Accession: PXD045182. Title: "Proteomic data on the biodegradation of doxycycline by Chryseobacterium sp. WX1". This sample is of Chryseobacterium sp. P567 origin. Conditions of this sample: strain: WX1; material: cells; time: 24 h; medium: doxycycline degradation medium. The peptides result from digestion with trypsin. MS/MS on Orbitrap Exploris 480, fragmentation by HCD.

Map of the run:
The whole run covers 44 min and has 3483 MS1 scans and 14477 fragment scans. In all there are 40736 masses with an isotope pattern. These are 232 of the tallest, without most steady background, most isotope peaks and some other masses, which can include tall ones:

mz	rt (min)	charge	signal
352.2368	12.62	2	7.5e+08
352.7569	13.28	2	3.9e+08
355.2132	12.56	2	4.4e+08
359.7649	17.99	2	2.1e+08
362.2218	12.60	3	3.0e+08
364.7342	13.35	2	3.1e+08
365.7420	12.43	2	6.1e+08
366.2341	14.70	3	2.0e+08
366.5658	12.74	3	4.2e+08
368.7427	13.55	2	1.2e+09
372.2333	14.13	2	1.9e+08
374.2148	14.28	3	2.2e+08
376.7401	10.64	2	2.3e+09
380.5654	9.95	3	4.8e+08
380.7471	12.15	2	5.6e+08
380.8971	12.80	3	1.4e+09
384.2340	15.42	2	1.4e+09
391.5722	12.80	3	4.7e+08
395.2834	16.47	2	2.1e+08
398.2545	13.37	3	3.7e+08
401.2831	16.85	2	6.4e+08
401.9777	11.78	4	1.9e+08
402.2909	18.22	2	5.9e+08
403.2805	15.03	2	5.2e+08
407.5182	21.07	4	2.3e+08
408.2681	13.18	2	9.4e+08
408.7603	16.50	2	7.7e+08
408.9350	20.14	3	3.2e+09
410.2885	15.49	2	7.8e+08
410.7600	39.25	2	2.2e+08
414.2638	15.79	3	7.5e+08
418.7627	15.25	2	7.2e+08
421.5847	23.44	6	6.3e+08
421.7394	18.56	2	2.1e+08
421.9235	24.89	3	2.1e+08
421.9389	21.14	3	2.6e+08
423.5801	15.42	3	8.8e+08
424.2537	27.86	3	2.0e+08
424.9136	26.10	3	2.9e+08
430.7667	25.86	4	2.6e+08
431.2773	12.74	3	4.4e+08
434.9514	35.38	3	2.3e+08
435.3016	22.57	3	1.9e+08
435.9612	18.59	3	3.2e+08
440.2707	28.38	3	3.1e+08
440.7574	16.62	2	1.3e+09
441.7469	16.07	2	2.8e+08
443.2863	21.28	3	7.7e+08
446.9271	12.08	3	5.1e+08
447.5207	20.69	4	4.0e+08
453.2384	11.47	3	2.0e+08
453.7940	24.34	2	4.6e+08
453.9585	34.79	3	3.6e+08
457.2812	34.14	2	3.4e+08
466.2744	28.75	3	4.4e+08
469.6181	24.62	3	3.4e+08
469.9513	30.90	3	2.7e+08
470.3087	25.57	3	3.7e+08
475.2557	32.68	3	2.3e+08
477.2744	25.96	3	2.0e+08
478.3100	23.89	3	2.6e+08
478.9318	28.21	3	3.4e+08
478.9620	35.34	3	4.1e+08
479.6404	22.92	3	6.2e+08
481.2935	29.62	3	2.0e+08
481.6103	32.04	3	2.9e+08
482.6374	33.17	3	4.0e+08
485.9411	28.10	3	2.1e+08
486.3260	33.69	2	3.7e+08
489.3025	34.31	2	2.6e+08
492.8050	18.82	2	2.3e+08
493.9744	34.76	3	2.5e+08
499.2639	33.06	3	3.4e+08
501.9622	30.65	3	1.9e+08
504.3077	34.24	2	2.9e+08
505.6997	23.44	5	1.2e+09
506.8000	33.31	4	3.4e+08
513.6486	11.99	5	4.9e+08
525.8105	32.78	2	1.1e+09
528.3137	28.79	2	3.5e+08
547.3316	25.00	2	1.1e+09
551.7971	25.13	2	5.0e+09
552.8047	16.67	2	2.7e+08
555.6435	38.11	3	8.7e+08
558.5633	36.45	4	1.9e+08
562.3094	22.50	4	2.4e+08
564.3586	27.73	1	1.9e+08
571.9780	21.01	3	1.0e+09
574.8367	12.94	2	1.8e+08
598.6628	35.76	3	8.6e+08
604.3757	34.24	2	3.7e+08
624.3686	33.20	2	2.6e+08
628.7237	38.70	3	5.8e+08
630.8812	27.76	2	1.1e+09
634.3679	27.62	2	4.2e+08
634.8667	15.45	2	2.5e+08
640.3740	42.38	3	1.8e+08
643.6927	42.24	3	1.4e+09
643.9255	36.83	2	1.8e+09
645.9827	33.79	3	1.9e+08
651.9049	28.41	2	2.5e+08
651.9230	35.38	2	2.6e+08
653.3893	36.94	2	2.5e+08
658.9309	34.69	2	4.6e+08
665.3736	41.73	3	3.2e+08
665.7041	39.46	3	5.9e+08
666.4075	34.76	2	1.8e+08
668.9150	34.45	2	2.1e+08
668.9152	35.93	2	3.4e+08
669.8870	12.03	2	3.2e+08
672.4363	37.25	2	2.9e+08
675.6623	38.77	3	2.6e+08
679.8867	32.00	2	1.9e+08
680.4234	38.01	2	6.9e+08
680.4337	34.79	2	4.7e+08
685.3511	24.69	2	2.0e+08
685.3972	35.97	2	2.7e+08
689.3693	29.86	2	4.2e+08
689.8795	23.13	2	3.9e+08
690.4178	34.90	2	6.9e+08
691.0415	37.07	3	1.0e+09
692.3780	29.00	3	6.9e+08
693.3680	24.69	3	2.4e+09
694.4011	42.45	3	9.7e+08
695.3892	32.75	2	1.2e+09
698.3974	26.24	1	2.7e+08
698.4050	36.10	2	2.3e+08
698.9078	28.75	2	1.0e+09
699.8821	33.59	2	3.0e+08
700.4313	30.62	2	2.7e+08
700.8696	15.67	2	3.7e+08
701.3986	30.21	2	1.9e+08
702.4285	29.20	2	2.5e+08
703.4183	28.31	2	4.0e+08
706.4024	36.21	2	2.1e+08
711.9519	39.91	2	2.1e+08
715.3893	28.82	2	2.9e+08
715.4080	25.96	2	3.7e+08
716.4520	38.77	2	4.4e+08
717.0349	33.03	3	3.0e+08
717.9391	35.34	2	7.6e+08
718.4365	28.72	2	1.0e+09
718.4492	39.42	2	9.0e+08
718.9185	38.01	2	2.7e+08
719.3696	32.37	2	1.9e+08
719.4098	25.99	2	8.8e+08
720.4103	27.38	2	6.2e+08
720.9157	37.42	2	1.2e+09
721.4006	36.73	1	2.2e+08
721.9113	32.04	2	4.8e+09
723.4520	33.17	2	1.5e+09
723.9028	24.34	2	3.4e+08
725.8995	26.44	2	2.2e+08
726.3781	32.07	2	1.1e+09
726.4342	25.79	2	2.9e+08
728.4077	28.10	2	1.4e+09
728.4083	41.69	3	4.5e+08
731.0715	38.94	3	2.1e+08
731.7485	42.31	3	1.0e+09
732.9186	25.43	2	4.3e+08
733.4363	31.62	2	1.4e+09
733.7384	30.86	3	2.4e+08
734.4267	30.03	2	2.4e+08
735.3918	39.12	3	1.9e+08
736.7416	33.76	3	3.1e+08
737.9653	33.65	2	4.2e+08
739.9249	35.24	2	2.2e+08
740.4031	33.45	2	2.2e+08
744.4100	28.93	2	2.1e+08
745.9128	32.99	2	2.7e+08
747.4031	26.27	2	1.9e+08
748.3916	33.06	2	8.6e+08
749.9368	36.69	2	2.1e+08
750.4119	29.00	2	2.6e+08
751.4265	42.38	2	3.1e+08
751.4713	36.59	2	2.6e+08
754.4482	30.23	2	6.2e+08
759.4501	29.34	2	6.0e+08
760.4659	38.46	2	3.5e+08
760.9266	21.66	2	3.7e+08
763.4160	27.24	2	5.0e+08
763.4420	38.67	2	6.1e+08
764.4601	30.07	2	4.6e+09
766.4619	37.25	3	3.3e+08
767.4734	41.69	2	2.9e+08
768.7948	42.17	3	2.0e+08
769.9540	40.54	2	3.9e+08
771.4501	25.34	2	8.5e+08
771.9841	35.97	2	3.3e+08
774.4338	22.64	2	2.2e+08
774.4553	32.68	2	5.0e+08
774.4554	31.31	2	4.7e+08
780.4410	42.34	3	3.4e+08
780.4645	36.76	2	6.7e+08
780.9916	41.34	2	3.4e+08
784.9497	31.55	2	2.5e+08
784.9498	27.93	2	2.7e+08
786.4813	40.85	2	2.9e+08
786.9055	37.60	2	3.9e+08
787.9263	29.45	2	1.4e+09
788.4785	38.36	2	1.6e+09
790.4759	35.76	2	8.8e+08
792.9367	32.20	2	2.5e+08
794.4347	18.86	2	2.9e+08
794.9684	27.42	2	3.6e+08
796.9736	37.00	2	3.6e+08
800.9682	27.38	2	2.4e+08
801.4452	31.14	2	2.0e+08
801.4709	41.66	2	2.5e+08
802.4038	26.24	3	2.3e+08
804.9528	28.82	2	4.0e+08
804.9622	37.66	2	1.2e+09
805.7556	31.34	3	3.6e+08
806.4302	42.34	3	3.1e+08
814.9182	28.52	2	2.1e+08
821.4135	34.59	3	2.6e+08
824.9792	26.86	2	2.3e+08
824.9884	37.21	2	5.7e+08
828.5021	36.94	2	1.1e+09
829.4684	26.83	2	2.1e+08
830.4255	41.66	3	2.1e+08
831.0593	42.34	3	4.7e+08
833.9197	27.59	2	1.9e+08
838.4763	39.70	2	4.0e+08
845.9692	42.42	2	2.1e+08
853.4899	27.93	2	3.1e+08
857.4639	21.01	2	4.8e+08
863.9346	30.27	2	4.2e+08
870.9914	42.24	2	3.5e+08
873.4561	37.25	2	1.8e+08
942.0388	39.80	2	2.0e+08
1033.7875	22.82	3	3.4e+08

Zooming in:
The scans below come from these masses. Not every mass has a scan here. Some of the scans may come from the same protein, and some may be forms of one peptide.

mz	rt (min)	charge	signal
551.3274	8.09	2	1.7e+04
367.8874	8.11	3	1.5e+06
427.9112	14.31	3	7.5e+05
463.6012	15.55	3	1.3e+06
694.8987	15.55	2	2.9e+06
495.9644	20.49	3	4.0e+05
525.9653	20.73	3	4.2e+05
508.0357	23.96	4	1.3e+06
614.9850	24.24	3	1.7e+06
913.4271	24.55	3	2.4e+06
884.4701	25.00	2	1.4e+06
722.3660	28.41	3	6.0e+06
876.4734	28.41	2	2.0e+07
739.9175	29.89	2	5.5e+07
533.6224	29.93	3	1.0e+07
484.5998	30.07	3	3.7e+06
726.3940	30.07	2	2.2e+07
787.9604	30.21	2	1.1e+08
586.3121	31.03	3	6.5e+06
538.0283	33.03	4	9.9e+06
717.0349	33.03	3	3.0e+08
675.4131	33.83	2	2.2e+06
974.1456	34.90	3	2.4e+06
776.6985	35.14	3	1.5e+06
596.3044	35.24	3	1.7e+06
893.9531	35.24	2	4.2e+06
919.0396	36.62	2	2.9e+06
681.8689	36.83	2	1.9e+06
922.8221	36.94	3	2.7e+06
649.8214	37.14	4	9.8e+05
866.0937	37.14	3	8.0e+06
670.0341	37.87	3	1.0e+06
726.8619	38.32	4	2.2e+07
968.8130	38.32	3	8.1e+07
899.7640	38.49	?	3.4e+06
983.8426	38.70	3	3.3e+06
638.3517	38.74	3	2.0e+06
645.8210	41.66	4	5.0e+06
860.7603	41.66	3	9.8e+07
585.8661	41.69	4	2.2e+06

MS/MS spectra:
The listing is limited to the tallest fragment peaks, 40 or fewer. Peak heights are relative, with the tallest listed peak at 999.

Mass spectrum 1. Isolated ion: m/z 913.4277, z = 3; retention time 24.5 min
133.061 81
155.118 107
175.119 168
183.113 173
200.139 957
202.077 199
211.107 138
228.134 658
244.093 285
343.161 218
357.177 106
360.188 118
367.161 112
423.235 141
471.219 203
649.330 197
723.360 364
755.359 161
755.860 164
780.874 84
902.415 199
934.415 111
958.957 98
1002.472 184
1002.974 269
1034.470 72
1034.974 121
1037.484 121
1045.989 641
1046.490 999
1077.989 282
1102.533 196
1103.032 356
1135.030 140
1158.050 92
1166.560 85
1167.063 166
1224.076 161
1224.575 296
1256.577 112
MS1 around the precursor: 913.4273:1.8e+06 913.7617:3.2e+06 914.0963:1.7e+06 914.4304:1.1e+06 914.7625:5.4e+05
Annotated peaks: y1 = 175.119, a2 = 200.139, b2-NH3 = 211.107, b2 = 228.134, b3 = 343.161, int. LDQ = 357.177, y3 = 423.235, b4 = 471.219, y5 = 649.330, y12-CH4SO++ = 723.360, y12++ = 755.359, y12++ iso1 = 755.860, y15-CH4SO++ = 902.415, y15++ = 934.415, y17-CH4SO++ = 1002.472, y17-CH4SO++ iso1 = 1002.974, y17++ = 1034.470, y17++ iso1 = 1034.974, y18-CH4SO++ = 1045.989, y18-CH4SO++ iso1 = 1046.490, y18++ = 1077.989
Ranking:
  NLDQISSINEDQEQAM[Oxidation]TRPETFR (highly likely)

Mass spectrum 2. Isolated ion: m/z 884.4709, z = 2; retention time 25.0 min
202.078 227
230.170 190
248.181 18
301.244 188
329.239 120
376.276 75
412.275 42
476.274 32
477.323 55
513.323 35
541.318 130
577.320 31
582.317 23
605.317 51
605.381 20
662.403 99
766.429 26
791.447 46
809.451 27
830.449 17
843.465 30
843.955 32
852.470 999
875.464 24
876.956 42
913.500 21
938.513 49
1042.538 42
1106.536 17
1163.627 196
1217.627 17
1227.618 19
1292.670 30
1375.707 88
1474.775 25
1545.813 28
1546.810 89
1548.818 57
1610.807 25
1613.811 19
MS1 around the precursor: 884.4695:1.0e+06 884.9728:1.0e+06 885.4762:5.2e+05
Annotated peaks: tag ion = 230.170, a1 = 301.244, b1 = 329.239, y1 = 376.276, b2-CH4SO = 412.275, b2 = 476.274, y2 = 477.323, b3-CH4SO = 541.318, a3 = 577.320, y8++ = 582.317, b3 = 605.317, y3 = 605.381, y4 = 662.403, b5-CH4SO = 766.429, y5 = 791.447, precursor-CH4SO++ = 852.470, precursor-H2O++ = 875.464, b6-CH4SO = 913.500, y6 = 938.513, b7-CH4SO = 1042.538, b7 = 1106.536, y8 = 1163.627, b9-CH4SO = 1227.618, y9 = 1292.670, y10-CH4SO = 1375.707
Ranking:
  [TMT6plex]-VM[Oxidation]EPQFEGQTK[TMT6plex] (almost certain)

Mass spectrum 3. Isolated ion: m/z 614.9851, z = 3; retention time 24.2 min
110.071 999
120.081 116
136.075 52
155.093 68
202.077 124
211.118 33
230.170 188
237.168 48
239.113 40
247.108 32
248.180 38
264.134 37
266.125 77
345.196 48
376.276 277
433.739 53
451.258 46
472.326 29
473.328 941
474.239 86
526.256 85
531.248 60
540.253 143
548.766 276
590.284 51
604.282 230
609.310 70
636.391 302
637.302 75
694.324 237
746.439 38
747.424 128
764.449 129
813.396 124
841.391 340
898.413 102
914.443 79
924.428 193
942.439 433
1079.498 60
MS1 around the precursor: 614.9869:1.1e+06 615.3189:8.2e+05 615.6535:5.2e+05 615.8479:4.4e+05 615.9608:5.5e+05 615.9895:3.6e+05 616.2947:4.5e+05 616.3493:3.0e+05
Annotated peaks: imm. H = 110.071, imm. F = 120.081, imm. Y = 136.075, int. TH-CO = 211.118, tag ion = 230.170, y2++ = 237.168, int. TH = 239.113, int. HQ = 266.125, b1 = 345.196, y1 = 376.276, y5++ = 451.258, y2 = 473.328, b2 = 474.239, b7-H2O++ = 531.248, b7++ = 540.253, b8++ = 604.282, precursor-NH3+++ = 609.310, y3 = 636.391, b3 = 637.302, b4 = 694.324, y4-H2O = 746.439, y4-NH3 = 747.424, y4 = 764.449, a5 = 813.396, b5 = 841.391, a6 = 914.443, b6-H2O = 924.428, b6 = 942.439, b7 = 1079.498
Ranking:
  [TMT6plex]-DEYGFTHQYPK[TMT6plex] (almost certain)

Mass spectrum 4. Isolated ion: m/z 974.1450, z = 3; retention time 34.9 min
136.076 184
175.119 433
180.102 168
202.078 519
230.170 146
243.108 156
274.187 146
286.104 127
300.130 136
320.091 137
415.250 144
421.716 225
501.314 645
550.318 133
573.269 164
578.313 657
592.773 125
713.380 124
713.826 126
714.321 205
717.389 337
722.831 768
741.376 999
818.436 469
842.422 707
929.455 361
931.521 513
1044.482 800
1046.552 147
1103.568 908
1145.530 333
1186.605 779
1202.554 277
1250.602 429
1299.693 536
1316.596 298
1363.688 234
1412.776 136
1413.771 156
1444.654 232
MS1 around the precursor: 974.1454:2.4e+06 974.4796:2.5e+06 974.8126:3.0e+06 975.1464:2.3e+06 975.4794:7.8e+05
Annotated peaks: imm. Y = 136.076, y1 = 175.119, tag ion = 230.170, int. NQ = 243.108, y2 = 274.187, int. GNQ = 300.130, int. M[Oxidation]GD = 320.091, b3 = 415.250, y4 = 501.314, a4 = 550.318, b4 = 578.313, a5 = 713.380, y6 = 717.389, b5 = 741.376, y7 = 818.436, b6 = 842.422, b7 = 929.455, y8 = 931.521, b8 = 1044.482, y9 = 1046.552, y10 = 1103.568, b9 = 1145.530, y11-CH4SO = 1186.605, b10 = 1202.554, y11 = 1250.602, y12-CH4SO = 1299.693, b11 = 1316.596, y12 = 1363.688, y13-CH4SO = 1412.776, y13-CH4SO iso1 = 1413.771, b12 = 1444.654
Ranking:
  [TMT6plex]-GAGYYTSDTGNQLIM[Oxidation]GDLTTDNLVR (almost certain)

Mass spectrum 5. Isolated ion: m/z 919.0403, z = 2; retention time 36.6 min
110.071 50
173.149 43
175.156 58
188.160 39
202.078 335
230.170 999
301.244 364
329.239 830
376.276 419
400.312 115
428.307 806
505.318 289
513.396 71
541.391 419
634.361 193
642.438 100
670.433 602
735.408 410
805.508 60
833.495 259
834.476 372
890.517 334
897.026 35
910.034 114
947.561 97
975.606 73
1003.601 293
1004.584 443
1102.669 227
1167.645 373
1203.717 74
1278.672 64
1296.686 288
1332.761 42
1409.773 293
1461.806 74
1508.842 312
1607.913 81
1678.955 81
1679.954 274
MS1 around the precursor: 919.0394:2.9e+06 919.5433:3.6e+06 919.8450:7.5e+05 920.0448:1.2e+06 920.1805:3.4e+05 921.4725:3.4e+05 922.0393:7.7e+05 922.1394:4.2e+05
Annotated peaks: tag ion = 230.170, a1 = 301.244, b1 = 329.239, y1 = 376.276, a2 = 400.312, b2 = 428.307, y2 = 505.318, a3 = 513.396, b3 = 541.391, y3 = 634.361, a4 = 642.438, b4 = 670.433, y4 = 735.408, b5 = 833.495, y5 = 834.476, b6 = 890.517, precursor-H2O++ = 910.034, y6 = 947.561, a7 = 975.606, b7 = 1003.601, y7 = 1004.584, b8 = 1102.669, y8 = 1167.645, b9 = 1203.717, y9-H2O = 1278.672, y9 = 1296.686, b10 = 1332.761, y10 = 1409.773, b11 = 1461.806, y11 = 1508.842
Ranking:
  [TMT6plex]-VVIEYGIVTEEK[TMT6plex] (almost certain)

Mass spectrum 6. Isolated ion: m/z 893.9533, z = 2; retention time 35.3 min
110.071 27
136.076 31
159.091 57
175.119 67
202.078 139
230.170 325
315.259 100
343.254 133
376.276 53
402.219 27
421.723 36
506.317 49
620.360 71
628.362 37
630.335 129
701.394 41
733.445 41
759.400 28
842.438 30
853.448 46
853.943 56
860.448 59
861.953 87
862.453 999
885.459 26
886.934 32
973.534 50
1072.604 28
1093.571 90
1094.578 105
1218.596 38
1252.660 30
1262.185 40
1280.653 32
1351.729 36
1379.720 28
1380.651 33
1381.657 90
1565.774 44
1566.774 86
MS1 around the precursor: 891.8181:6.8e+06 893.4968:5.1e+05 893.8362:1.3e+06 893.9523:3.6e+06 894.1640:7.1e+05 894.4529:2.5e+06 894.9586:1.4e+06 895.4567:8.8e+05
Annotated peaks: imm. Y = 136.076, imm. W = 159.091, y1 = 175.119, tag ion = 230.170, a1 = 315.259, b1 = 343.254, b2 = 506.317, b3 = 620.360, y5-CH4SO = 630.335, b4 = 733.445, precursor-CH4SO++ = 861.953, b8 = 1093.571, b8 iso1 = 1094.578, y12-CH4SO = 1380.651
Ranking:
  [TMT6plex]-IYNLTGSDWVM[Oxidation]SR (almost certain)

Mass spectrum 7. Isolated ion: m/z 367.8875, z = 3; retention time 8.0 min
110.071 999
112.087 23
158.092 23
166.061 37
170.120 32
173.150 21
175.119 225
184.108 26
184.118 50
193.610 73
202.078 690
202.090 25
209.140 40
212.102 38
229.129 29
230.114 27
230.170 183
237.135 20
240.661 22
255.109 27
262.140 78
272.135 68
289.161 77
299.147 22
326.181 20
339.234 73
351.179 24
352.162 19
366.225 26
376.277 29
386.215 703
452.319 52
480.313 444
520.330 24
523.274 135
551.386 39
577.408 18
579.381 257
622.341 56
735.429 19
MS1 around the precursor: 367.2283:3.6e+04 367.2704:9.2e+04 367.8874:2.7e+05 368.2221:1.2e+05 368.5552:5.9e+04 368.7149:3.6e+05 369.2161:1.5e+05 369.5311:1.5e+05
Annotated peaks: imm. H = 110.071, imm. R-NH3 = 112.087, y1-NH3 = 158.092, y1 = 175.119, int. PN-CO = 184.108, b1++ = 184.118, y3++ = 193.610, int. VH-CO = 209.140, int. PN = 212.102, tag ion = 230.170, int. VH = 237.135, b2++ = 240.661, y4++ = 262.140, y2-NH3 = 272.135, y2 = 289.161, a1 = 339.234, y3 = 386.215, a2 = 452.319, b2 = 480.313, y4 = 523.274, a3 = 551.386, b3 = 579.381, y5 = 622.341, y6 = 735.429
Ranking:
  [TMT6plex]-HIVHPNR (almost certain)

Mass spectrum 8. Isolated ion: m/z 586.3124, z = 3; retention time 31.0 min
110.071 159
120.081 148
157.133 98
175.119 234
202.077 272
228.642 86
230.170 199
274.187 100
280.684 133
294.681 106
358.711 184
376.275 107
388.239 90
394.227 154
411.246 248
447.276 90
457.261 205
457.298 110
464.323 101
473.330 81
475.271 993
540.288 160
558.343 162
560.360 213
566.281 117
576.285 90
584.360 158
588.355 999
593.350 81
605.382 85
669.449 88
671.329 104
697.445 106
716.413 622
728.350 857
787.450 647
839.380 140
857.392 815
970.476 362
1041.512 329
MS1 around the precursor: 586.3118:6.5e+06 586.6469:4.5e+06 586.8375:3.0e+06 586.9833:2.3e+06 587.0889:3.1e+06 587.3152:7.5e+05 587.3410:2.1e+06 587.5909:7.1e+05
Annotated peaks: imm. H = 110.071, y1 = 175.119, tag ion = 230.170, y2 = 274.187, b2 = 388.239, y3 = 411.246, a3 = 447.276, b3-H2O = 457.261, b3 = 475.271, y4 = 540.288, a4 = 560.360, y10-H2O++ = 576.285, b4 = 588.355, y5 = 671.329, b5 = 716.413, y6 = 728.350, b6 = 787.450, y7-H2O = 839.380, y7 = 857.392, y8 = 970.476, y9 = 1041.512
Ranking:
  [TMT6plex]-ASSIQALEGMEHVR (almost certain)

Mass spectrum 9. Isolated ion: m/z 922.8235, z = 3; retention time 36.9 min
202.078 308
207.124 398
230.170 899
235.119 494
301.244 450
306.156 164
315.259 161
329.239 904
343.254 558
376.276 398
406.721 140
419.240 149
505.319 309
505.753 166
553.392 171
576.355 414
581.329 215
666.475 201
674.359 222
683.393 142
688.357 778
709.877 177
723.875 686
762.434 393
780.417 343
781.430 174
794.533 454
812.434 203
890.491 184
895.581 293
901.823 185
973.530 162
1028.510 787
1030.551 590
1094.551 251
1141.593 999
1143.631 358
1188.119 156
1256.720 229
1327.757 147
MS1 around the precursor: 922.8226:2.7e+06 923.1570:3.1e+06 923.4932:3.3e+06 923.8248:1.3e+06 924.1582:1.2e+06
Annotated peaks: int. PH-CO = 207.124, tag ion = 230.170, int. PH = 235.119, a1 = 301.244, int. PHA = 306.156, b1 = 329.239, y1 = 376.276, int. LPHA = 419.240, y2 = 505.319, y3 = 576.355, b4 = 683.393, b10++ = 688.357, b11++ = 723.875, y4 = 762.434, b12++ = 780.417, b5 = 812.434, y5 = 890.491, y6-CH4SO = 973.530, b7 = 1028.510, y7-CH4SO = 1030.551, y7 = 1094.551, b8 = 1141.593, y8-CH4SO = 1143.631, y9-CH4SO = 1256.720, y10-CH4SO = 1327.757
Ranking:
  [TMT6plex]-VPEQESELPHALLGM[Oxidation]QWAEK[TMT6plex] (almost certain)

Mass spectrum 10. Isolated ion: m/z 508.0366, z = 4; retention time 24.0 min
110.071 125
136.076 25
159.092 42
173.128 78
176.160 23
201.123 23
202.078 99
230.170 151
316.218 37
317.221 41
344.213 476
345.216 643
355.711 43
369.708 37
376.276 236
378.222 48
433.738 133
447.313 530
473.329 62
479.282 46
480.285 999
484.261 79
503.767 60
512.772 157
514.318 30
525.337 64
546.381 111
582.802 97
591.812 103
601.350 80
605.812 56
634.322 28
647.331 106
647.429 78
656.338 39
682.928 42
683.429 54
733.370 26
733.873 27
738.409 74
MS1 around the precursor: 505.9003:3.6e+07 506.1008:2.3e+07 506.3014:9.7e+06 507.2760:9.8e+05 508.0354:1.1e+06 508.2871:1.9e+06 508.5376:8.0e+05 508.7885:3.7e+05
Annotated peaks: imm. H = 110.071, imm. W = 159.092, tag ion = 230.170, b6++ = 369.708, y1 = 376.276, b7++ = 433.738, y2 = 447.313, b8++ = 484.261, b9-H2O++ = 503.767, b9++ = 512.772, b4 = 514.318, y3 = 546.381, b5 = 601.350, b10++ = 605.812, b11-H2O++ = 647.331, y4 = 647.429, b11++ = 656.338, b13-H2O++ = 733.370, b13-H2O++ iso1 = 733.873, b6 = 738.409
Ranking:
  [TMT6plex]-GVGASHQTGWTATVAK[TMT6plex] (almost certain)

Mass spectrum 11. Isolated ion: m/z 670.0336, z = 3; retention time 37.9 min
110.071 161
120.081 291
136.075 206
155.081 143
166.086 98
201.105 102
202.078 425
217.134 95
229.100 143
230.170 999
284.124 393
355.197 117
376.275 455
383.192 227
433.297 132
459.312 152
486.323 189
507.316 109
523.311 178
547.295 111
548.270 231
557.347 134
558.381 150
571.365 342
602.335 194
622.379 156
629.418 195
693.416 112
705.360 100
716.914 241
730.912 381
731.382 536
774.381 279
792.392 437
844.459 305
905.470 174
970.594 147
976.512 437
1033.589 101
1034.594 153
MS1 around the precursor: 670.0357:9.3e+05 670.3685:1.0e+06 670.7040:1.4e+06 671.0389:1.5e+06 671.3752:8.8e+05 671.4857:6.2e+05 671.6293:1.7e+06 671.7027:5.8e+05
Annotated peaks: imm. F = 120.081, y1 = 166.086, tag ion = 230.170, int. PGE = 284.124, int. PGEV = 383.192, int. GAK[TMT6plex] = 486.323, y5 = 548.270, b4 = 602.335, b10++ = 730.912, b5 = 731.382, b6 = 844.459, y8 = 1033.589
Ranking:
  [TMT6plex]-ATAEELMGAK[TMT6plex]PGEVF (about even)
  [TMT6plex]-ATAEEIMGAK[TMT6plex]PGEVF (less likely)
Mass alone cannot separate the I and L versions.

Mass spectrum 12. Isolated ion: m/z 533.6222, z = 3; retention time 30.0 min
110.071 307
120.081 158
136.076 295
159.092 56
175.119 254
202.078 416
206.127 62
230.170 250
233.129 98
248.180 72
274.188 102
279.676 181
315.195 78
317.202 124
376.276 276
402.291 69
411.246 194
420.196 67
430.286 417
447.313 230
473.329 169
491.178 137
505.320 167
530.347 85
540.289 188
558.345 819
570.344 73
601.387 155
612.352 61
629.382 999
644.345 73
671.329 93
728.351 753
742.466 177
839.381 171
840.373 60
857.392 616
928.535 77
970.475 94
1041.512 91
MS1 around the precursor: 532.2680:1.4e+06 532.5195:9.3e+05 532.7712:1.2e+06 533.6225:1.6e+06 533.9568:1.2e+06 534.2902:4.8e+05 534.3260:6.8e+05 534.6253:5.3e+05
Relative to scan 8, the neutral mass is about 158.07 Da lighter. The peaks in common include that scan's y2, y3, y4, y5, y6, y7, y8 and y9. Shifted by that mass: that scan's b3 to 317.202 (b1 here), b4 to 430.286 (b2 here), b5 to 558.345 (b3 here), b6 to 629.382 (b4 here).
Annotated peaks: imm. H = 110.071, y1 = 175.119, y3++ = 206.127, tag ion = 230.170, y2 = 274.188, b1 = 317.202, a2 = 402.291, y3 = 411.246, y7-H2O++ = 420.196, b2 = 430.286, a3 = 530.347, y4 = 540.289, b3 = 558.345, a4 = 601.387, b4-NH3 = 612.352, b4 = 629.382, y5 = 671.329, y6 = 728.351, b5 = 742.466, y7-H2O = 839.381, y7-NH3 = 840.373, y7 = 857.392, b7 = 928.535, y8 = 970.475, y9 = 1041.512
Ranking:
  [TMT6plex]-SIQALEGMEHVR (almost certain)

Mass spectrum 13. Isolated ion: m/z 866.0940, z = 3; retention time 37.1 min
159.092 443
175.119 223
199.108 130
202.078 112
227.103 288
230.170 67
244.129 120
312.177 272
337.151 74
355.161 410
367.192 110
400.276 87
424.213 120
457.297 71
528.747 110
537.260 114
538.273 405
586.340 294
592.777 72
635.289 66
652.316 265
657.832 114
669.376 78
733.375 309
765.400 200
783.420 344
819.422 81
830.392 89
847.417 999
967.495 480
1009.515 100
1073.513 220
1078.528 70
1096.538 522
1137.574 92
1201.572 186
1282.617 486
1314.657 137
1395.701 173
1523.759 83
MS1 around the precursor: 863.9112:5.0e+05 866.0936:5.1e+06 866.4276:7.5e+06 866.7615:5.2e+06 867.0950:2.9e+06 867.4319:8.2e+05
Annotated peaks: imm. W = 159.092, y1 = 175.119, int. PE-CO = 199.108, int. PE = 227.103, tag ion = 230.170, y2 = 312.177, int. PEQ-H2O = 337.151, int. PEQ = 355.161, b2 = 400.276, b3 = 457.297, y4 = 538.273, b4 = 586.340, y5-NH3 = 635.289, y5 = 652.316, b5-CH4SO = 669.376, b5 = 733.375, y6 = 765.400, b6-CH4SO = 783.420, a6 = 819.422, b6-NH3 = 830.392, b6 = 847.417, y8 = 967.495, b8-CH4SO = 1009.515, b8 = 1073.513, y9-H2O = 1078.528, y9 = 1096.538, b9-CH4SO = 1137.574, b9 = 1201.572, y10 = 1282.617, b10 = 1314.657, y11 = 1395.701, y12 = 1523.759
Ranking:
  [TMT6plex]-GLGEM[Oxidation]NPEQLWETTLNPEHR (almost certain)

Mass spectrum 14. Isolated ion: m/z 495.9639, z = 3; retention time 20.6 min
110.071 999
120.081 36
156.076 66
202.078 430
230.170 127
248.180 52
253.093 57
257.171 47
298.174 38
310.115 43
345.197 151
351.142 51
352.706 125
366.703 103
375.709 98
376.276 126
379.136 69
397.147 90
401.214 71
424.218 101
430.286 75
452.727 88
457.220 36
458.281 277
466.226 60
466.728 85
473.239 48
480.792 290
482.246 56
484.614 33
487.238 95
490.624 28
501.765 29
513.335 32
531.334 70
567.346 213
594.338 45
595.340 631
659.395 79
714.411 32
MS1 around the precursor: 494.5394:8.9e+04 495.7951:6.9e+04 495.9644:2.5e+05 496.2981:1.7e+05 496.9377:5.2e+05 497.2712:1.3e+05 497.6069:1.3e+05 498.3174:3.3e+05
Annotated peaks: imm. H = 110.071, tag ion = 230.170, y2++ = 257.171, y1 = 376.276, y2 = 513.335, b3 = 531.334, b4 = 659.395, y4 = 714.411
Ranking:
  [TMT6plex]-TSLQLSNHK[TMT6plex] (more likely than not)

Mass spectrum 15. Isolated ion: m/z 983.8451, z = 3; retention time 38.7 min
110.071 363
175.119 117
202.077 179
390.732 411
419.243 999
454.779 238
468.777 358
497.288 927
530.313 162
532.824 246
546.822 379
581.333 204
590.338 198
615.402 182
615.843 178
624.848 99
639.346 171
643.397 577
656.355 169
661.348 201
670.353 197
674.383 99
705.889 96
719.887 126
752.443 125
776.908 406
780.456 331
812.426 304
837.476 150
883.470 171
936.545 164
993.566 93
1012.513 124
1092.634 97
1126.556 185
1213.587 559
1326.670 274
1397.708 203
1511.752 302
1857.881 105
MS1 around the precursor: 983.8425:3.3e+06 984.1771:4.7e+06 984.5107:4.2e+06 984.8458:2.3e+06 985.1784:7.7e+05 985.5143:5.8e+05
Annotated peaks: imm. H = 110.071, y1 = 175.119, b6++ = 390.732, b7++ = 419.243, b8++ = 468.777, b9++ = 497.288, b4 = 530.313, b10++ = 546.822, b11-H2O++ = 581.333, b11++ = 590.338, a5 = 615.402, y5 = 639.346, b5 = 643.397, b12-H2O++ = 661.348, b12++ = 670.353, b13++ = 719.887, b14++ = 776.908, b6 = 780.456, b15++ = 812.426, b7 = 837.476, y7 = 883.470, b8 = 936.545, b9 = 993.566, y8 = 1012.513, b10 = 1092.634, y9 = 1126.556, y10 = 1213.587, y11 = 1326.670, y12 = 1397.708, y13 = 1511.752, y16 = 1857.881
Ranking:
  [TMT6plex]-VSGGLHGVGVSC[Carbamidomethyl]VNALSNEMITTVYR (almost certain)

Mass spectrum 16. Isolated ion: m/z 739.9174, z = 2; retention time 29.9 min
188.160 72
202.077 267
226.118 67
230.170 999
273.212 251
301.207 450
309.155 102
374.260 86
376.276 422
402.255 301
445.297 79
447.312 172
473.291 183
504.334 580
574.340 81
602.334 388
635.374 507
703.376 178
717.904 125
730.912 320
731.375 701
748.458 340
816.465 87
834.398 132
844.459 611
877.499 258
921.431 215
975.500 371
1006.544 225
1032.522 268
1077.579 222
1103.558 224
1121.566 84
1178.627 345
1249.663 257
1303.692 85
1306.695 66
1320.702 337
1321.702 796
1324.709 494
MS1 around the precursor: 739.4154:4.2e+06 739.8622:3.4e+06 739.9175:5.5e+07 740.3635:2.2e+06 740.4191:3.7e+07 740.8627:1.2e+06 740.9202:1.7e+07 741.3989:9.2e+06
Annotated peaks: tag ion = 230.170, a1 = 273.212, b1 = 301.207, a2 = 374.260, y1 = 376.276, b2 = 402.255, a3 = 445.297, y2 = 447.312, b3 = 473.291, y3 = 504.334, a4 = 574.340, b4 = 602.334, y4 = 635.374, a5 = 703.376, precursor-H2O++ = 730.912, b5 = 731.375, y5 = 748.458, a6 = 816.465, b6 = 844.459, y6 = 877.499, b7 = 975.500, y7 = 1006.544, b8 = 1032.522, y8 = 1077.579, b9 = 1103.558, y9 = 1178.627
Ranking:
  [TMT6plex]-ATAEELMGAK[TMT6plex] (more likely than not)
  [TMT6plex]-ATAEEIMGAK[TMT6plex] (less likely)
Mass alone cannot separate the I and L versions.

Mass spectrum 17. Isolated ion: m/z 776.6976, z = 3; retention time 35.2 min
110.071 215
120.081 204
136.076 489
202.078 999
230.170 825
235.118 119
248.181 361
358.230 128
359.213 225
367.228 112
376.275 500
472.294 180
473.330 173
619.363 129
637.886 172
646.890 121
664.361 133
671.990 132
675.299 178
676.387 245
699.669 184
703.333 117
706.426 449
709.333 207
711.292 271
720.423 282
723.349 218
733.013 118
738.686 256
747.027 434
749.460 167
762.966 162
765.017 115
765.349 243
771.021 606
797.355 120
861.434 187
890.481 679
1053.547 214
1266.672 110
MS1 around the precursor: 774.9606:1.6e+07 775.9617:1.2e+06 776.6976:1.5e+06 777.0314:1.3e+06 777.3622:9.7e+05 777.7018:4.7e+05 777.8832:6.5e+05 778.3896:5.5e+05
Annotated peaks: -
Ranking: unknown

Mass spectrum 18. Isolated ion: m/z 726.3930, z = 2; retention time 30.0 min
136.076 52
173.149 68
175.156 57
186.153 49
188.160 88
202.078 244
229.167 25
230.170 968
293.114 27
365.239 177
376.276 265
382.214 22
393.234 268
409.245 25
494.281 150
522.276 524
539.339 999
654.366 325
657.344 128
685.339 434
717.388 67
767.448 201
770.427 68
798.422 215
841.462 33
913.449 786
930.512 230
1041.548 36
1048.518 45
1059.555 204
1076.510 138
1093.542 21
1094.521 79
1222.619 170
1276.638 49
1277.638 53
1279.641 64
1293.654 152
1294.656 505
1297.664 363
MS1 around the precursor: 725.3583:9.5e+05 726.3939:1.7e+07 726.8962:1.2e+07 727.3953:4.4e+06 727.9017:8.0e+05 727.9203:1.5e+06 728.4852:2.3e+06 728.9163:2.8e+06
Annotated peaks: imm. Y = 136.076, tag ion = 230.170, int. EY = 293.114, a1 = 365.239, y1 = 376.276, b1 = 393.234, a2 = 494.281, b2 = 522.276, y2 = 539.339, y3 = 654.366, a3 = 657.344, b3 = 685.339, precursor-H2O++ = 717.388, y4 = 767.448, a4 = 770.427, b4 = 798.422, b5 = 913.449, y5 = 930.512, y6-H2O = 1041.548, a6 = 1048.518, y6 = 1059.555, b6 = 1076.510
Ranking:
  [TMT6plex]-YEYIDYK[TMT6plex] (almost certain)

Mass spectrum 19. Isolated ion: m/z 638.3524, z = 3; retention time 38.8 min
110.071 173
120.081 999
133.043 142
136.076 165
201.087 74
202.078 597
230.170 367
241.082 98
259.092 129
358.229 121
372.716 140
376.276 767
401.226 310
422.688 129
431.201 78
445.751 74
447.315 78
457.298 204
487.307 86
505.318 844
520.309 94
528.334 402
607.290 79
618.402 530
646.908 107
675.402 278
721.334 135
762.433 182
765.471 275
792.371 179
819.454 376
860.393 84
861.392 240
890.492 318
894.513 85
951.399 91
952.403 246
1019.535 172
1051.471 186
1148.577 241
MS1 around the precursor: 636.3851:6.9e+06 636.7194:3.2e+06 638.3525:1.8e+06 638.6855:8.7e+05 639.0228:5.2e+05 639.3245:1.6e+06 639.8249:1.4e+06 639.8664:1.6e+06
Annotated peaks: imm. F = 120.081, int. AE = 201.087, tag ion = 230.170, int. EE-H2O = 241.082, int. EE = 259.092, b1 = 358.229, y1 = 376.276, b2 = 457.298, y2-H2O = 487.307, y2 = 505.318, b3 = 528.334, y3 = 618.402, b4 = 675.402, b5 = 762.433, y4 = 765.471, b6 = 819.454, b7 = 890.492, y5 = 894.513, b8 = 1019.535, b9 = 1148.577
Ranking:
  [TMT6plex]-QVAFSGAEEFLEK[TMT6plex] (almost certain)

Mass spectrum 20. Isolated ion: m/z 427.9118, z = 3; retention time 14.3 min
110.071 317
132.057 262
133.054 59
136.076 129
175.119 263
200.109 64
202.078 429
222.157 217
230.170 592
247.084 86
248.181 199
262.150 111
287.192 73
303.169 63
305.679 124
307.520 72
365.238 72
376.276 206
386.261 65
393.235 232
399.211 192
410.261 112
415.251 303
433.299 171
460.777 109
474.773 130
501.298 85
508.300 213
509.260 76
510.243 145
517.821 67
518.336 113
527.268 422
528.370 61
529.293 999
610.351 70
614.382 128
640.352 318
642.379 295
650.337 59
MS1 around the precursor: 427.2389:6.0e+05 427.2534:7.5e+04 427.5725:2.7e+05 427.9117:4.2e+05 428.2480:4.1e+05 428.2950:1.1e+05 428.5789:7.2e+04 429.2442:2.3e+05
Annotated peaks: imm. H = 110.071, y1 = 175.119, y3++ = 200.109, tag ion = 230.170, y2 = 262.150, b1 = 287.192, y3 = 399.211, b2 = 415.251, a3 = 501.298, y4-H2O = 509.260, y4-NH3 = 510.243, y4 = 527.268, b3 = 529.293, a4 = 614.382, y5 = 640.352, b4 = 642.379
Ranking:
  [TMT6plex]-GQNLLQHSR (almost certain)

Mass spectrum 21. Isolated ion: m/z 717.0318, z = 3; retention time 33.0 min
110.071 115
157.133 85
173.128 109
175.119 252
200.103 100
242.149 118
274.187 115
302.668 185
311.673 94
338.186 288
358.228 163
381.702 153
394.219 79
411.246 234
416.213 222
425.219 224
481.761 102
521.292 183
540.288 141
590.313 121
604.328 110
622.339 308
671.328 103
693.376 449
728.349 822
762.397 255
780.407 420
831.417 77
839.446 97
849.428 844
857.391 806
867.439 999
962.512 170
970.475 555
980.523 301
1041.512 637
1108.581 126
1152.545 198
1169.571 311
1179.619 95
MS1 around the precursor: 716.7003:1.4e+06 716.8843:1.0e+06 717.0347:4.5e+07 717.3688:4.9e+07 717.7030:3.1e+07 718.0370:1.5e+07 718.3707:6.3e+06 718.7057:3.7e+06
Compared with scan 8, the neutral mass is about 392.16 Da heavier. Shared peaks include scan 8's y2, y3, y4, y5, y6, y7, y8 and y9. Shifted by that mass: that scan's b2 to 780.407 (b5 here), b3 to 867.439 (b6 here), b4 to 980.523 (b7 here), b5 to 1108.581 (b8 here), b6 to 1179.619 (b9 here).
Annotated peaks: imm. H = 110.071, y1 = 175.119, int. QA = 200.103, int. IQ = 242.149, y2 = 274.187, b1 = 358.228, y3-NH3 = 394.219, y3 = 411.246, int. SSIQ = 416.213, b2 = 521.292, y4 = 540.288, b3-H2O = 604.328, b3 = 622.339, y5 = 671.328, b4 = 693.376, y6 = 728.349, b5-H2O = 762.397, b5 = 780.407, a6 = 839.446, b6-H2O = 849.428, y7 = 857.391, b6 = 867.439, b7-H2O = 962.512, y8 = 970.475, b7 = 980.523, y9 = 1041.512, b8 = 1108.581, y10-NH3 = 1152.545, y10 = 1169.571, b9 = 1179.619
Ranking:
  [TMT6plex]-QYTASSIQALEGMEHVR (almost certain)

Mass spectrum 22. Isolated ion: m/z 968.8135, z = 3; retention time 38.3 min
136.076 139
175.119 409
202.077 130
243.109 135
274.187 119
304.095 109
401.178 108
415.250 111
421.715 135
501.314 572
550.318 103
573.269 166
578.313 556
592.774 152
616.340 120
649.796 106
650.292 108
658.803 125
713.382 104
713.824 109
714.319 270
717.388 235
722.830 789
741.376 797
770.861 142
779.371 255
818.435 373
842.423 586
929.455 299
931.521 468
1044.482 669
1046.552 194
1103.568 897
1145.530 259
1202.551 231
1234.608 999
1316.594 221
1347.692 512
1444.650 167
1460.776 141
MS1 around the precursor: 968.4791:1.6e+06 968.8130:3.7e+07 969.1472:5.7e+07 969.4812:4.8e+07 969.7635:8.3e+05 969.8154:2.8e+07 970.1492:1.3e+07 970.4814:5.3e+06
Relative to scan 4, the neutral mass is about 15.99 Da lighter. Shared peaks include scan 4's y1, y2, y4, y6, y7, y8, y9 and y10. Moved by the same mass: that scan's y11 to 1234.608, y12 to 1347.692.
Annotated peaks: imm. Y = 136.076, y1 = 175.119, int. NQ = 243.109, y2 = 274.187, int. MGD = 304.095, int. TGNQ = 401.178, b3 = 415.250, y4 = 501.314, a4 = 550.318, b4 = 578.313, y5 = 616.340, a5 = 713.382, y6 = 717.388, b5 = 741.376, y7 = 818.435, b6 = 842.423, b7 = 929.455, y8 = 931.521, b8 = 1044.482, y9 = 1046.552, y10 = 1103.568, b9 = 1145.530, b10 = 1202.551, y11 = 1234.608, b11 = 1316.594, y12 = 1347.692, b12 = 1444.650, y13 = 1460.776
Ranking:
  [TMT6plex]-GAGYYTSDTGNQLIMGDLTTDNLVR (almost certain)

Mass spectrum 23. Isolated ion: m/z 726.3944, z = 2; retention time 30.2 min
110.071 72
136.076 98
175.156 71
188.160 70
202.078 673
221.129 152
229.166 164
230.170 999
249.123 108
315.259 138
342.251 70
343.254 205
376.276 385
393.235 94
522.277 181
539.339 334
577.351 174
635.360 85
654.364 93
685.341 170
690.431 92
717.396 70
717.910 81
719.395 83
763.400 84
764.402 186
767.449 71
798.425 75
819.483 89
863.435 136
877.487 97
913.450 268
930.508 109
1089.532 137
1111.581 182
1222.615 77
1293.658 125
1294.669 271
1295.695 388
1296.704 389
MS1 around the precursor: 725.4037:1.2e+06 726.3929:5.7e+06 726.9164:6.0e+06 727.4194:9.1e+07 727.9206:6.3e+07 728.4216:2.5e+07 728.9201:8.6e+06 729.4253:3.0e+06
The same precursor as scan 18 and at about the same time. Recurring here: scan 18's b3, b4, b5, y1, y2, y3, y4 and y5.
Annotated peaks: imm. Y = 136.076, tag ion = 230.170, y1 = 376.276, b1 = 393.235, b2 = 522.277, y2 = 539.339, y3 = 654.364, b3 = 685.341, precursor-H2O++ = 717.396, y4 = 767.449, b4 = 798.425, b5 = 913.450, y5 = 930.508
Ranking:
  [TMT6plex]-YEYIDYK[TMT6plex] (almost certain)

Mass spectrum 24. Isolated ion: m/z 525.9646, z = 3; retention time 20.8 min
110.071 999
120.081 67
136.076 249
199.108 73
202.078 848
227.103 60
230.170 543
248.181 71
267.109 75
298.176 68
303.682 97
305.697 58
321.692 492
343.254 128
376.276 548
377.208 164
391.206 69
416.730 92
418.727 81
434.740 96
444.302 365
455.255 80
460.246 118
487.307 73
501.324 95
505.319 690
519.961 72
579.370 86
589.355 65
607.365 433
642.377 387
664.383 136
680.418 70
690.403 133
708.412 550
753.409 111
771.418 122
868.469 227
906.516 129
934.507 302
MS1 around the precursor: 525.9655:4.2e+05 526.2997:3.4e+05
Annotated peaks: imm. H = 110.071, imm. Y = 136.076, int. TP = 199.108, int. PE = 227.103, tag ion = 230.170, int. EH = 267.109, y3++ = 321.692, b1 = 343.254, y1 = 376.276, y4-H2O++ = 377.208, y5++ = 434.740, b2 = 444.302, y2-H2O = 487.307, y2 = 505.319, precursor-H2O+++ = 519.961, a3 = 579.370, b3-H2O = 589.355, b3 = 607.365, y3 = 642.377, a4 = 680.418, b4-H2O = 690.403, b4 = 708.412, y4-H2O = 753.409, y4 = 771.418, y5 = 868.469, a6 = 906.516, b6 = 934.507
Ranking:
  [TMT6plex]-LTYTPEHEK[TMT6plex] (almost certain)

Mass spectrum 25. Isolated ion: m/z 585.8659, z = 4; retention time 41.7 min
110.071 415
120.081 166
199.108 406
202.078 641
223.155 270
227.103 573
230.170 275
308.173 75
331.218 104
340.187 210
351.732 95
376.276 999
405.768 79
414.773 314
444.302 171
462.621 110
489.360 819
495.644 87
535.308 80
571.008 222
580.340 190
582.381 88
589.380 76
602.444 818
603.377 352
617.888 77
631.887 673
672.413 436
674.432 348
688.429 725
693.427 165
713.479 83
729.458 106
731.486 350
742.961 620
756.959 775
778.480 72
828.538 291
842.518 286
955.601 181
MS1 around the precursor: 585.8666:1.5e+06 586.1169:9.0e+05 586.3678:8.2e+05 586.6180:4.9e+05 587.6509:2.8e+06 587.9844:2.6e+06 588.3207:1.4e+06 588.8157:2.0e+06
Annotated peaks: imm. H = 110.071, tag ion = 230.170, int. GIH = 308.173, b1 = 331.218, int. PEL = 340.187, b2 = 444.302, y10+++ = 462.621, y2 = 489.360, b14+++ = 580.340, y3 = 602.444, b10++ = 631.887, b4 = 672.413, y10++ = 693.427, int. ELIK[TMT6plex] = 713.479, y12++ = 778.480, b6 = 842.518, b7 = 955.601
Ranking:
  [TMT6plex]-TIIDLGIHGLHPELIK[TMT6plex]I (almost certain)

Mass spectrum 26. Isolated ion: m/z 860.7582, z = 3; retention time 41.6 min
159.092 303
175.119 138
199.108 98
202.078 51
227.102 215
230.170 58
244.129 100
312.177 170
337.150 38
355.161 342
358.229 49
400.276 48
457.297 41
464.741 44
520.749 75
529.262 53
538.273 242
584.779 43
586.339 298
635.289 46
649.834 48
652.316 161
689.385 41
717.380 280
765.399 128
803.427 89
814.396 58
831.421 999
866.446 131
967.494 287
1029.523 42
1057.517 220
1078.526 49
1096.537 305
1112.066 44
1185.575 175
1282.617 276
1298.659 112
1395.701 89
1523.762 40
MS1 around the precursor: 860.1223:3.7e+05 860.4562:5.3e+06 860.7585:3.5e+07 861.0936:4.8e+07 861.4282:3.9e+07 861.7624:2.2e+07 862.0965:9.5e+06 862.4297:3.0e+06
Against scan 13, this peptide measures about 16.01 Da lighter. Shared peaks include that scan's y4, y5, y6, y8, y9, y10, y11 and y12. Shifted by that mass: that scan's b5 to 717.380, b6 to 831.421, b8 to 1057.517, b9 to 1185.575, b10 to 1298.659.
Annotated peaks: imm. W = 159.092, y1 = 175.119, int. PE-CO = 199.108, int. PE = 227.102, tag ion = 230.170, y2 = 312.177, int. PEQ-H2O = 337.150, int. PEQ = 355.161, b2 = 400.276, b3 = 457.297, y4 = 538.273, b4 = 586.339, y5-NH3 = 635.289, y5 = 652.316, a5 = 689.385, b5 = 717.380, y6 = 765.399, a6 = 803.427, b6-NH3 = 814.396, b6 = 831.421, y7 = 866.446, y8 = 967.494, a8 = 1029.523, b8 = 1057.517, y9-H2O = 1078.526, y9 = 1096.537, b9 = 1185.575, y10 = 1282.617, b10 = 1298.659, y11 = 1395.701, y12 = 1523.762
Ranking:
  [TMT6plex]-GLGEMNPEQLWETTLNPEHR (almost certain)

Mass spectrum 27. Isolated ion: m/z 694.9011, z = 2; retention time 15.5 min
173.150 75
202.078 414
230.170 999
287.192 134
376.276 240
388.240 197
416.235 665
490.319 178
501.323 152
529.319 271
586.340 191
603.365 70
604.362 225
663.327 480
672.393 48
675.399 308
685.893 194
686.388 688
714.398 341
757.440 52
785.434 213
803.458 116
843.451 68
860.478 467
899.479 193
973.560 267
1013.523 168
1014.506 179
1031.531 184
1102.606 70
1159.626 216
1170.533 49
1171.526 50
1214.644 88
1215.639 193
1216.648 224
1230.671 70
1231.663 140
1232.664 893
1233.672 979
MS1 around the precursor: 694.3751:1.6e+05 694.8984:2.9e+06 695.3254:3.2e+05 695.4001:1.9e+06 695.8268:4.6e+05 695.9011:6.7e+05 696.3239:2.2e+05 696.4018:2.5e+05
Annotated peaks: tag ion = 230.170, b1 = 287.192, y1 = 376.276, a2 = 388.240, b2 = 416.235, y2 = 490.319, a3 = 501.323, b3 = 529.319, b4 = 586.340, y3 = 604.362, y4 = 675.399, precursor-H2O++ = 685.893, precursor-NH3++ = 686.388, b5 = 714.398, a6 = 757.440, b6 = 785.434, y5 = 803.458, y6-NH3 = 843.451, y6 = 860.478, b7 = 899.479, y7 = 973.560, b8 = 1013.523, y8 = 1102.606
Ranking:
  [TMT6plex]-GEIGQANNK[TMT6plex] (almost certain)

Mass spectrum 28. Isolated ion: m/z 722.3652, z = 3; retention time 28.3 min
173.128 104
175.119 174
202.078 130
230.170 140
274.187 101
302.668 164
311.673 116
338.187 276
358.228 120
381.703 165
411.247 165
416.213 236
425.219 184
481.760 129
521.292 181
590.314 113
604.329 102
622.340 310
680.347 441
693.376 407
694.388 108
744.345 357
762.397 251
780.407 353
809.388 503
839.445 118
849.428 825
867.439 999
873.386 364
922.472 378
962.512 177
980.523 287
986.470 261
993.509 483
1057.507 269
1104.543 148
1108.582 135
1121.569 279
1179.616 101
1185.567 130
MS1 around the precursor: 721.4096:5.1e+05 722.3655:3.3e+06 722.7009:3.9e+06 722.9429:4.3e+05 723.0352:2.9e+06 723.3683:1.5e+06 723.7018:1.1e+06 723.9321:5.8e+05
Compared with scan 21, the neutral mass is about 16.00 Da heavier. The peaks in common include scan 21's b5, b6, b7, b8, b9, y1, y2 and y3. Shifted by that mass: scan 21's y6 to 744.345, y7 to 873.386, y8 to 986.470, y9 to 1057.507, y10 to 1185.567.
Annotated peaks: y1 = 175.119, tag ion = 230.170, y2 = 274.187, b1 = 358.228, y3 = 411.247, int. SSIQ = 416.213, b2 = 521.292, b3-H2O = 604.329, b3 = 622.340, y6-CH4SO = 680.347, b4 = 693.376, y6 = 744.345, b5-H2O = 762.397, b5 = 780.407, y7-CH4SO = 809.388, a6 = 839.445, b6-H2O = 849.428, b6 = 867.439, y7 = 873.386, y8-CH4SO = 922.472, b7-H2O = 962.512, b7 = 980.523, y8 = 986.470, y9-CH4SO = 993.509, y9 = 1057.507, b8 = 1108.582, y10-CH4SO = 1121.569, b9 = 1179.616, y10 = 1185.567
Ranking:
  [TMT6plex]-QYTASSIQALEGM[Oxidation]EHVR (almost certain)

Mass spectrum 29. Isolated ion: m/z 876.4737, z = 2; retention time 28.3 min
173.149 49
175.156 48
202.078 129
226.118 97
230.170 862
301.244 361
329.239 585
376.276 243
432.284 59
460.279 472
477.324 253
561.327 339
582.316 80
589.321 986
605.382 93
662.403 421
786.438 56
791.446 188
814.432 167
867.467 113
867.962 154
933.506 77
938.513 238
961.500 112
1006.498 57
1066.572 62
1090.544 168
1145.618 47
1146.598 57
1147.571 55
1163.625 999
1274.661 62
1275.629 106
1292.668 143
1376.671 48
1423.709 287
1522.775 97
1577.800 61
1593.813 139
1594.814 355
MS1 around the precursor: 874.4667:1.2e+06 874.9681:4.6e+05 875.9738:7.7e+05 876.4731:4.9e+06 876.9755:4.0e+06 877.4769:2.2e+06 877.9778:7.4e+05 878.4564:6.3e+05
Relative to scan 2, the neutral mass is about 15.99 Da lighter. Shared peaks include that scan's y2, y3, y4, y5, y6, y8, y8++ and y9. Shifted by that mass: scan 2's b2 to 460.279, b3 to 589.321, b7 to 1090.544.
Annotated peaks: int. PQ = 226.118, tag ion = 230.170, a1 = 301.244, b1 = 329.239, y1 = 376.276, a2 = 432.284, b2 = 460.279, y2 = 477.324, a3 = 561.327, y8++ = 582.316, b3 = 589.321, y3 = 605.382, y4 = 662.403, a5 = 786.438, y5 = 791.446, b5 = 814.432, precursor-H2O++ = 867.467, precursor-NH3++ = 867.962, a6 = 933.506, y6 = 938.513, b6 = 961.500, y7 = 1066.572, b7 = 1090.544, y8-H2O = 1145.618, y8-NH3 = 1146.598, b8 = 1147.571, y8 = 1163.625, y9-H2O = 1274.661, b9 = 1275.629, y9 = 1292.668, b10 = 1376.671, y10 = 1423.709
Ranking:
  [TMT6plex]-VMEPQFEGQTK[TMT6plex] (almost certain)

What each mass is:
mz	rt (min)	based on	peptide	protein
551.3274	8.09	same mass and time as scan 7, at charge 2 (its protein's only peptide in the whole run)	[TMT6plex]-HIVHPNR	Peptidase (A0A411DMJ3) (rests on one peptide)
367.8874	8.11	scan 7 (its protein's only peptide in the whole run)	[TMT6plex]-HIVHPNR	Peptidase (A0A411DMJ3) (rests on one peptide)
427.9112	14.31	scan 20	[TMT6plex]-GQNLLQHSR	rny
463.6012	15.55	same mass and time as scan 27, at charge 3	[TMT6plex]-GEIGQANNK[TMT6plex]	Wzz/FepE/Etk N-terminal domain-containing protein (A0AAJ1VIC0)
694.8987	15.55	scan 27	[TMT6plex]-GEIGQANNK[TMT6plex]	Wzz/FepE/Etk N-terminal domain-containing protein (A0AAJ1VIC0)
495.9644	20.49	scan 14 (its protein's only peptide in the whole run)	[TMT6plex]-TSLQLSNHK[TMT6plex] (uncertain)	TolC family protein (A0A411DTZ4), if the peptide is right (rests on one peptide)
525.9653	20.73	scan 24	[TMT6plex]-LTYTPEHEK[TMT6plex]	Wzz/FepE/Etk N-terminal domain-containing protein (A0AAJ1VIC0)
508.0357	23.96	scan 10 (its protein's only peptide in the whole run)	[TMT6plex]-GVGASHQTGWTATVAK[TMT6plex]	Glucosidase (A0A411DNE7) (rests on one peptide)
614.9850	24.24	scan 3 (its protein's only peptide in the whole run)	[TMT6plex]-DEYGFTHQYPK[TMT6plex]	DNA mismatch repair protein (A0A411DPJ5) (rests on one peptide)
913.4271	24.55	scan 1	NLDQISSINEDQEQAM[Oxidation]TRPETFR	RagB/SusD family nutrient uptake outer membrane protein (A0A411DJG9)
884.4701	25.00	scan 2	[TMT6plex]-VM[Oxidation]EPQFEGQTK[TMT6plex]	gyrB
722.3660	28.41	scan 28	[TMT6plex]-QYTASSIQALEGM[Oxidation]EHVR	gyrB
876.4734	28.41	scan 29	[TMT6plex]-VMEPQFEGQTK[TMT6plex]	gyrB
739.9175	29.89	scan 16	[TMT6plex]-ATAEELMGAK[TMT6plex] (I or L uncertain)	Carbonic anhydrase (A0A1Z3W733)
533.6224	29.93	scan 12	[TMT6plex]-SIQALEGMEHVR	gyrB
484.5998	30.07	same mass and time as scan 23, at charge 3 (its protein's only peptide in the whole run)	[TMT6plex]-YEYIDYK[TMT6plex]	TonB-dependent receptor (A0A411DKL4) (rests on one peptide)
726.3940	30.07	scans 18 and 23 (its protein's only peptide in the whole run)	[TMT6plex]-YEYIDYK[TMT6plex]	TonB-dependent receptor (A0A411DKL4) (rests on one peptide)
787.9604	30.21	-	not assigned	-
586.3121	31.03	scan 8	[TMT6plex]-ASSIQALEGMEHVR	gyrB
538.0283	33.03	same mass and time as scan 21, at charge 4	[TMT6plex]-QYTASSIQALEGMEHVR	gyrB
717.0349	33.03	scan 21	[TMT6plex]-QYTASSIQALEGMEHVR	gyrB
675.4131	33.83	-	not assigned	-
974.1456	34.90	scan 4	[TMT6plex]-GAGYYTSDTGNQLIM[Oxidation]GDLTTDNLVR	RagB/SusD family nutrient uptake outer membrane protein (A0A411DJG9)
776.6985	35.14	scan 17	not assigned	-
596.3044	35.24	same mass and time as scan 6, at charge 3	[TMT6plex]-IYNLTGSDWVM[Oxidation]SR	Carbonic anhydrase (A0A1Z3W733)
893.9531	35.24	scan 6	[TMT6plex]-IYNLTGSDWVM[Oxidation]SR	Carbonic anhydrase (A0A1Z3W733)
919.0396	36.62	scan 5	[TMT6plex]-VVIEYGIVTEEK[TMT6plex]	a variant or close relative of htpG
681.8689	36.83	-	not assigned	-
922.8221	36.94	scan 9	[TMT6plex]-VPEQESELPHALLGM[Oxidation]QWAEK[TMT6plex]	rny
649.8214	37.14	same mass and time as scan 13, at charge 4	[TMT6plex]-GLGEM[Oxidation]NPEQLWETTLNPEHR	gyrB
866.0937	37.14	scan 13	[TMT6plex]-GLGEM[Oxidation]NPEQLWETTLNPEHR	gyrB
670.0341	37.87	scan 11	[TMT6plex]-ATAEELMGAK[TMT6plex]PGEVF (uncertain)	Carbonic anhydrase (A0A1Z3W733), if the peptide is right
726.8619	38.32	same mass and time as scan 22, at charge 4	[TMT6plex]-GAGYYTSDTGNQLIMGDLTTDNLVR	RagB/SusD family nutrient uptake outer membrane protein (A0A411DJG9)
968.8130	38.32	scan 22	[TMT6plex]-GAGYYTSDTGNQLIMGDLTTDNLVR	RagB/SusD family nutrient uptake outer membrane protein (A0A411DJG9)
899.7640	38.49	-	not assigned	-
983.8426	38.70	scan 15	[TMT6plex]-VSGGLHGVGVSC[Carbamidomethyl]VNALSNEMITTVYR	gyrB
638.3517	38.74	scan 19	[TMT6plex]-QVAFSGAEEFLEK[TMT6plex]	htpG
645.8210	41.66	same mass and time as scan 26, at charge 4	[TMT6plex]-GLGEMNPEQLWETTLNPEHR	gyrB
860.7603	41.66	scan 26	[TMT6plex]-GLGEMNPEQLWETTLNPEHR	gyrB
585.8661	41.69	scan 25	[TMT6plex]-TIIDLGIHGLHPELIK[TMT6plex]I	rny

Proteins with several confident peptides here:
- Scans 1, 4 and 22: 2 peptides of RagB/SusD family nutrient uptake outer membrane protein (EU348_04205, A0A411DJG9, Chryseobacterium indologenes). These scans cover residues 25-47 and 59-83 of its 486 residues.
- Scans 2, 8, 12, 13, 15, 21, 26, 28 and 29: 6 peptides of DNA gyrase subunit B (gyrB, A0A411DLW2, Chryseobacterium indologenes). These scans cover residues 5-21, 111-136, 332-342 and 582-601 of its 644 residues.
- Scans 5 and 19: 2 peptides of Chaperone protein HtpG (htpG, A0A411DU22, Chryseobacterium indologenes) or of its close relatives.
- Scans 6 and 16: 2 peptides of Carbonic anhydrase (EG352_16525, A0A1Z3W733, Chryseobacterium indologenes). These scans cover residues 48-57 and 207-219 of its 222 residues. Scan 11 may belong here too.
- Scans 9, 20 and 25: 3 peptides of Ribonuclease Y (rny, A0AAD0YZQ4, Chryseobacterium indologenes). These scans cover residues 308-324, 335-343 and 375-394 of its 522 residues.
- Scans 24 and 27: 2 peptides of Wzz/FepE/Etk N-terminal domain-containing protein (QX233_00615, A0AAJ1VIC0, Chryseobacterium gambrini). These scans cover residues 264-272 and 368-376 of its 715 residues.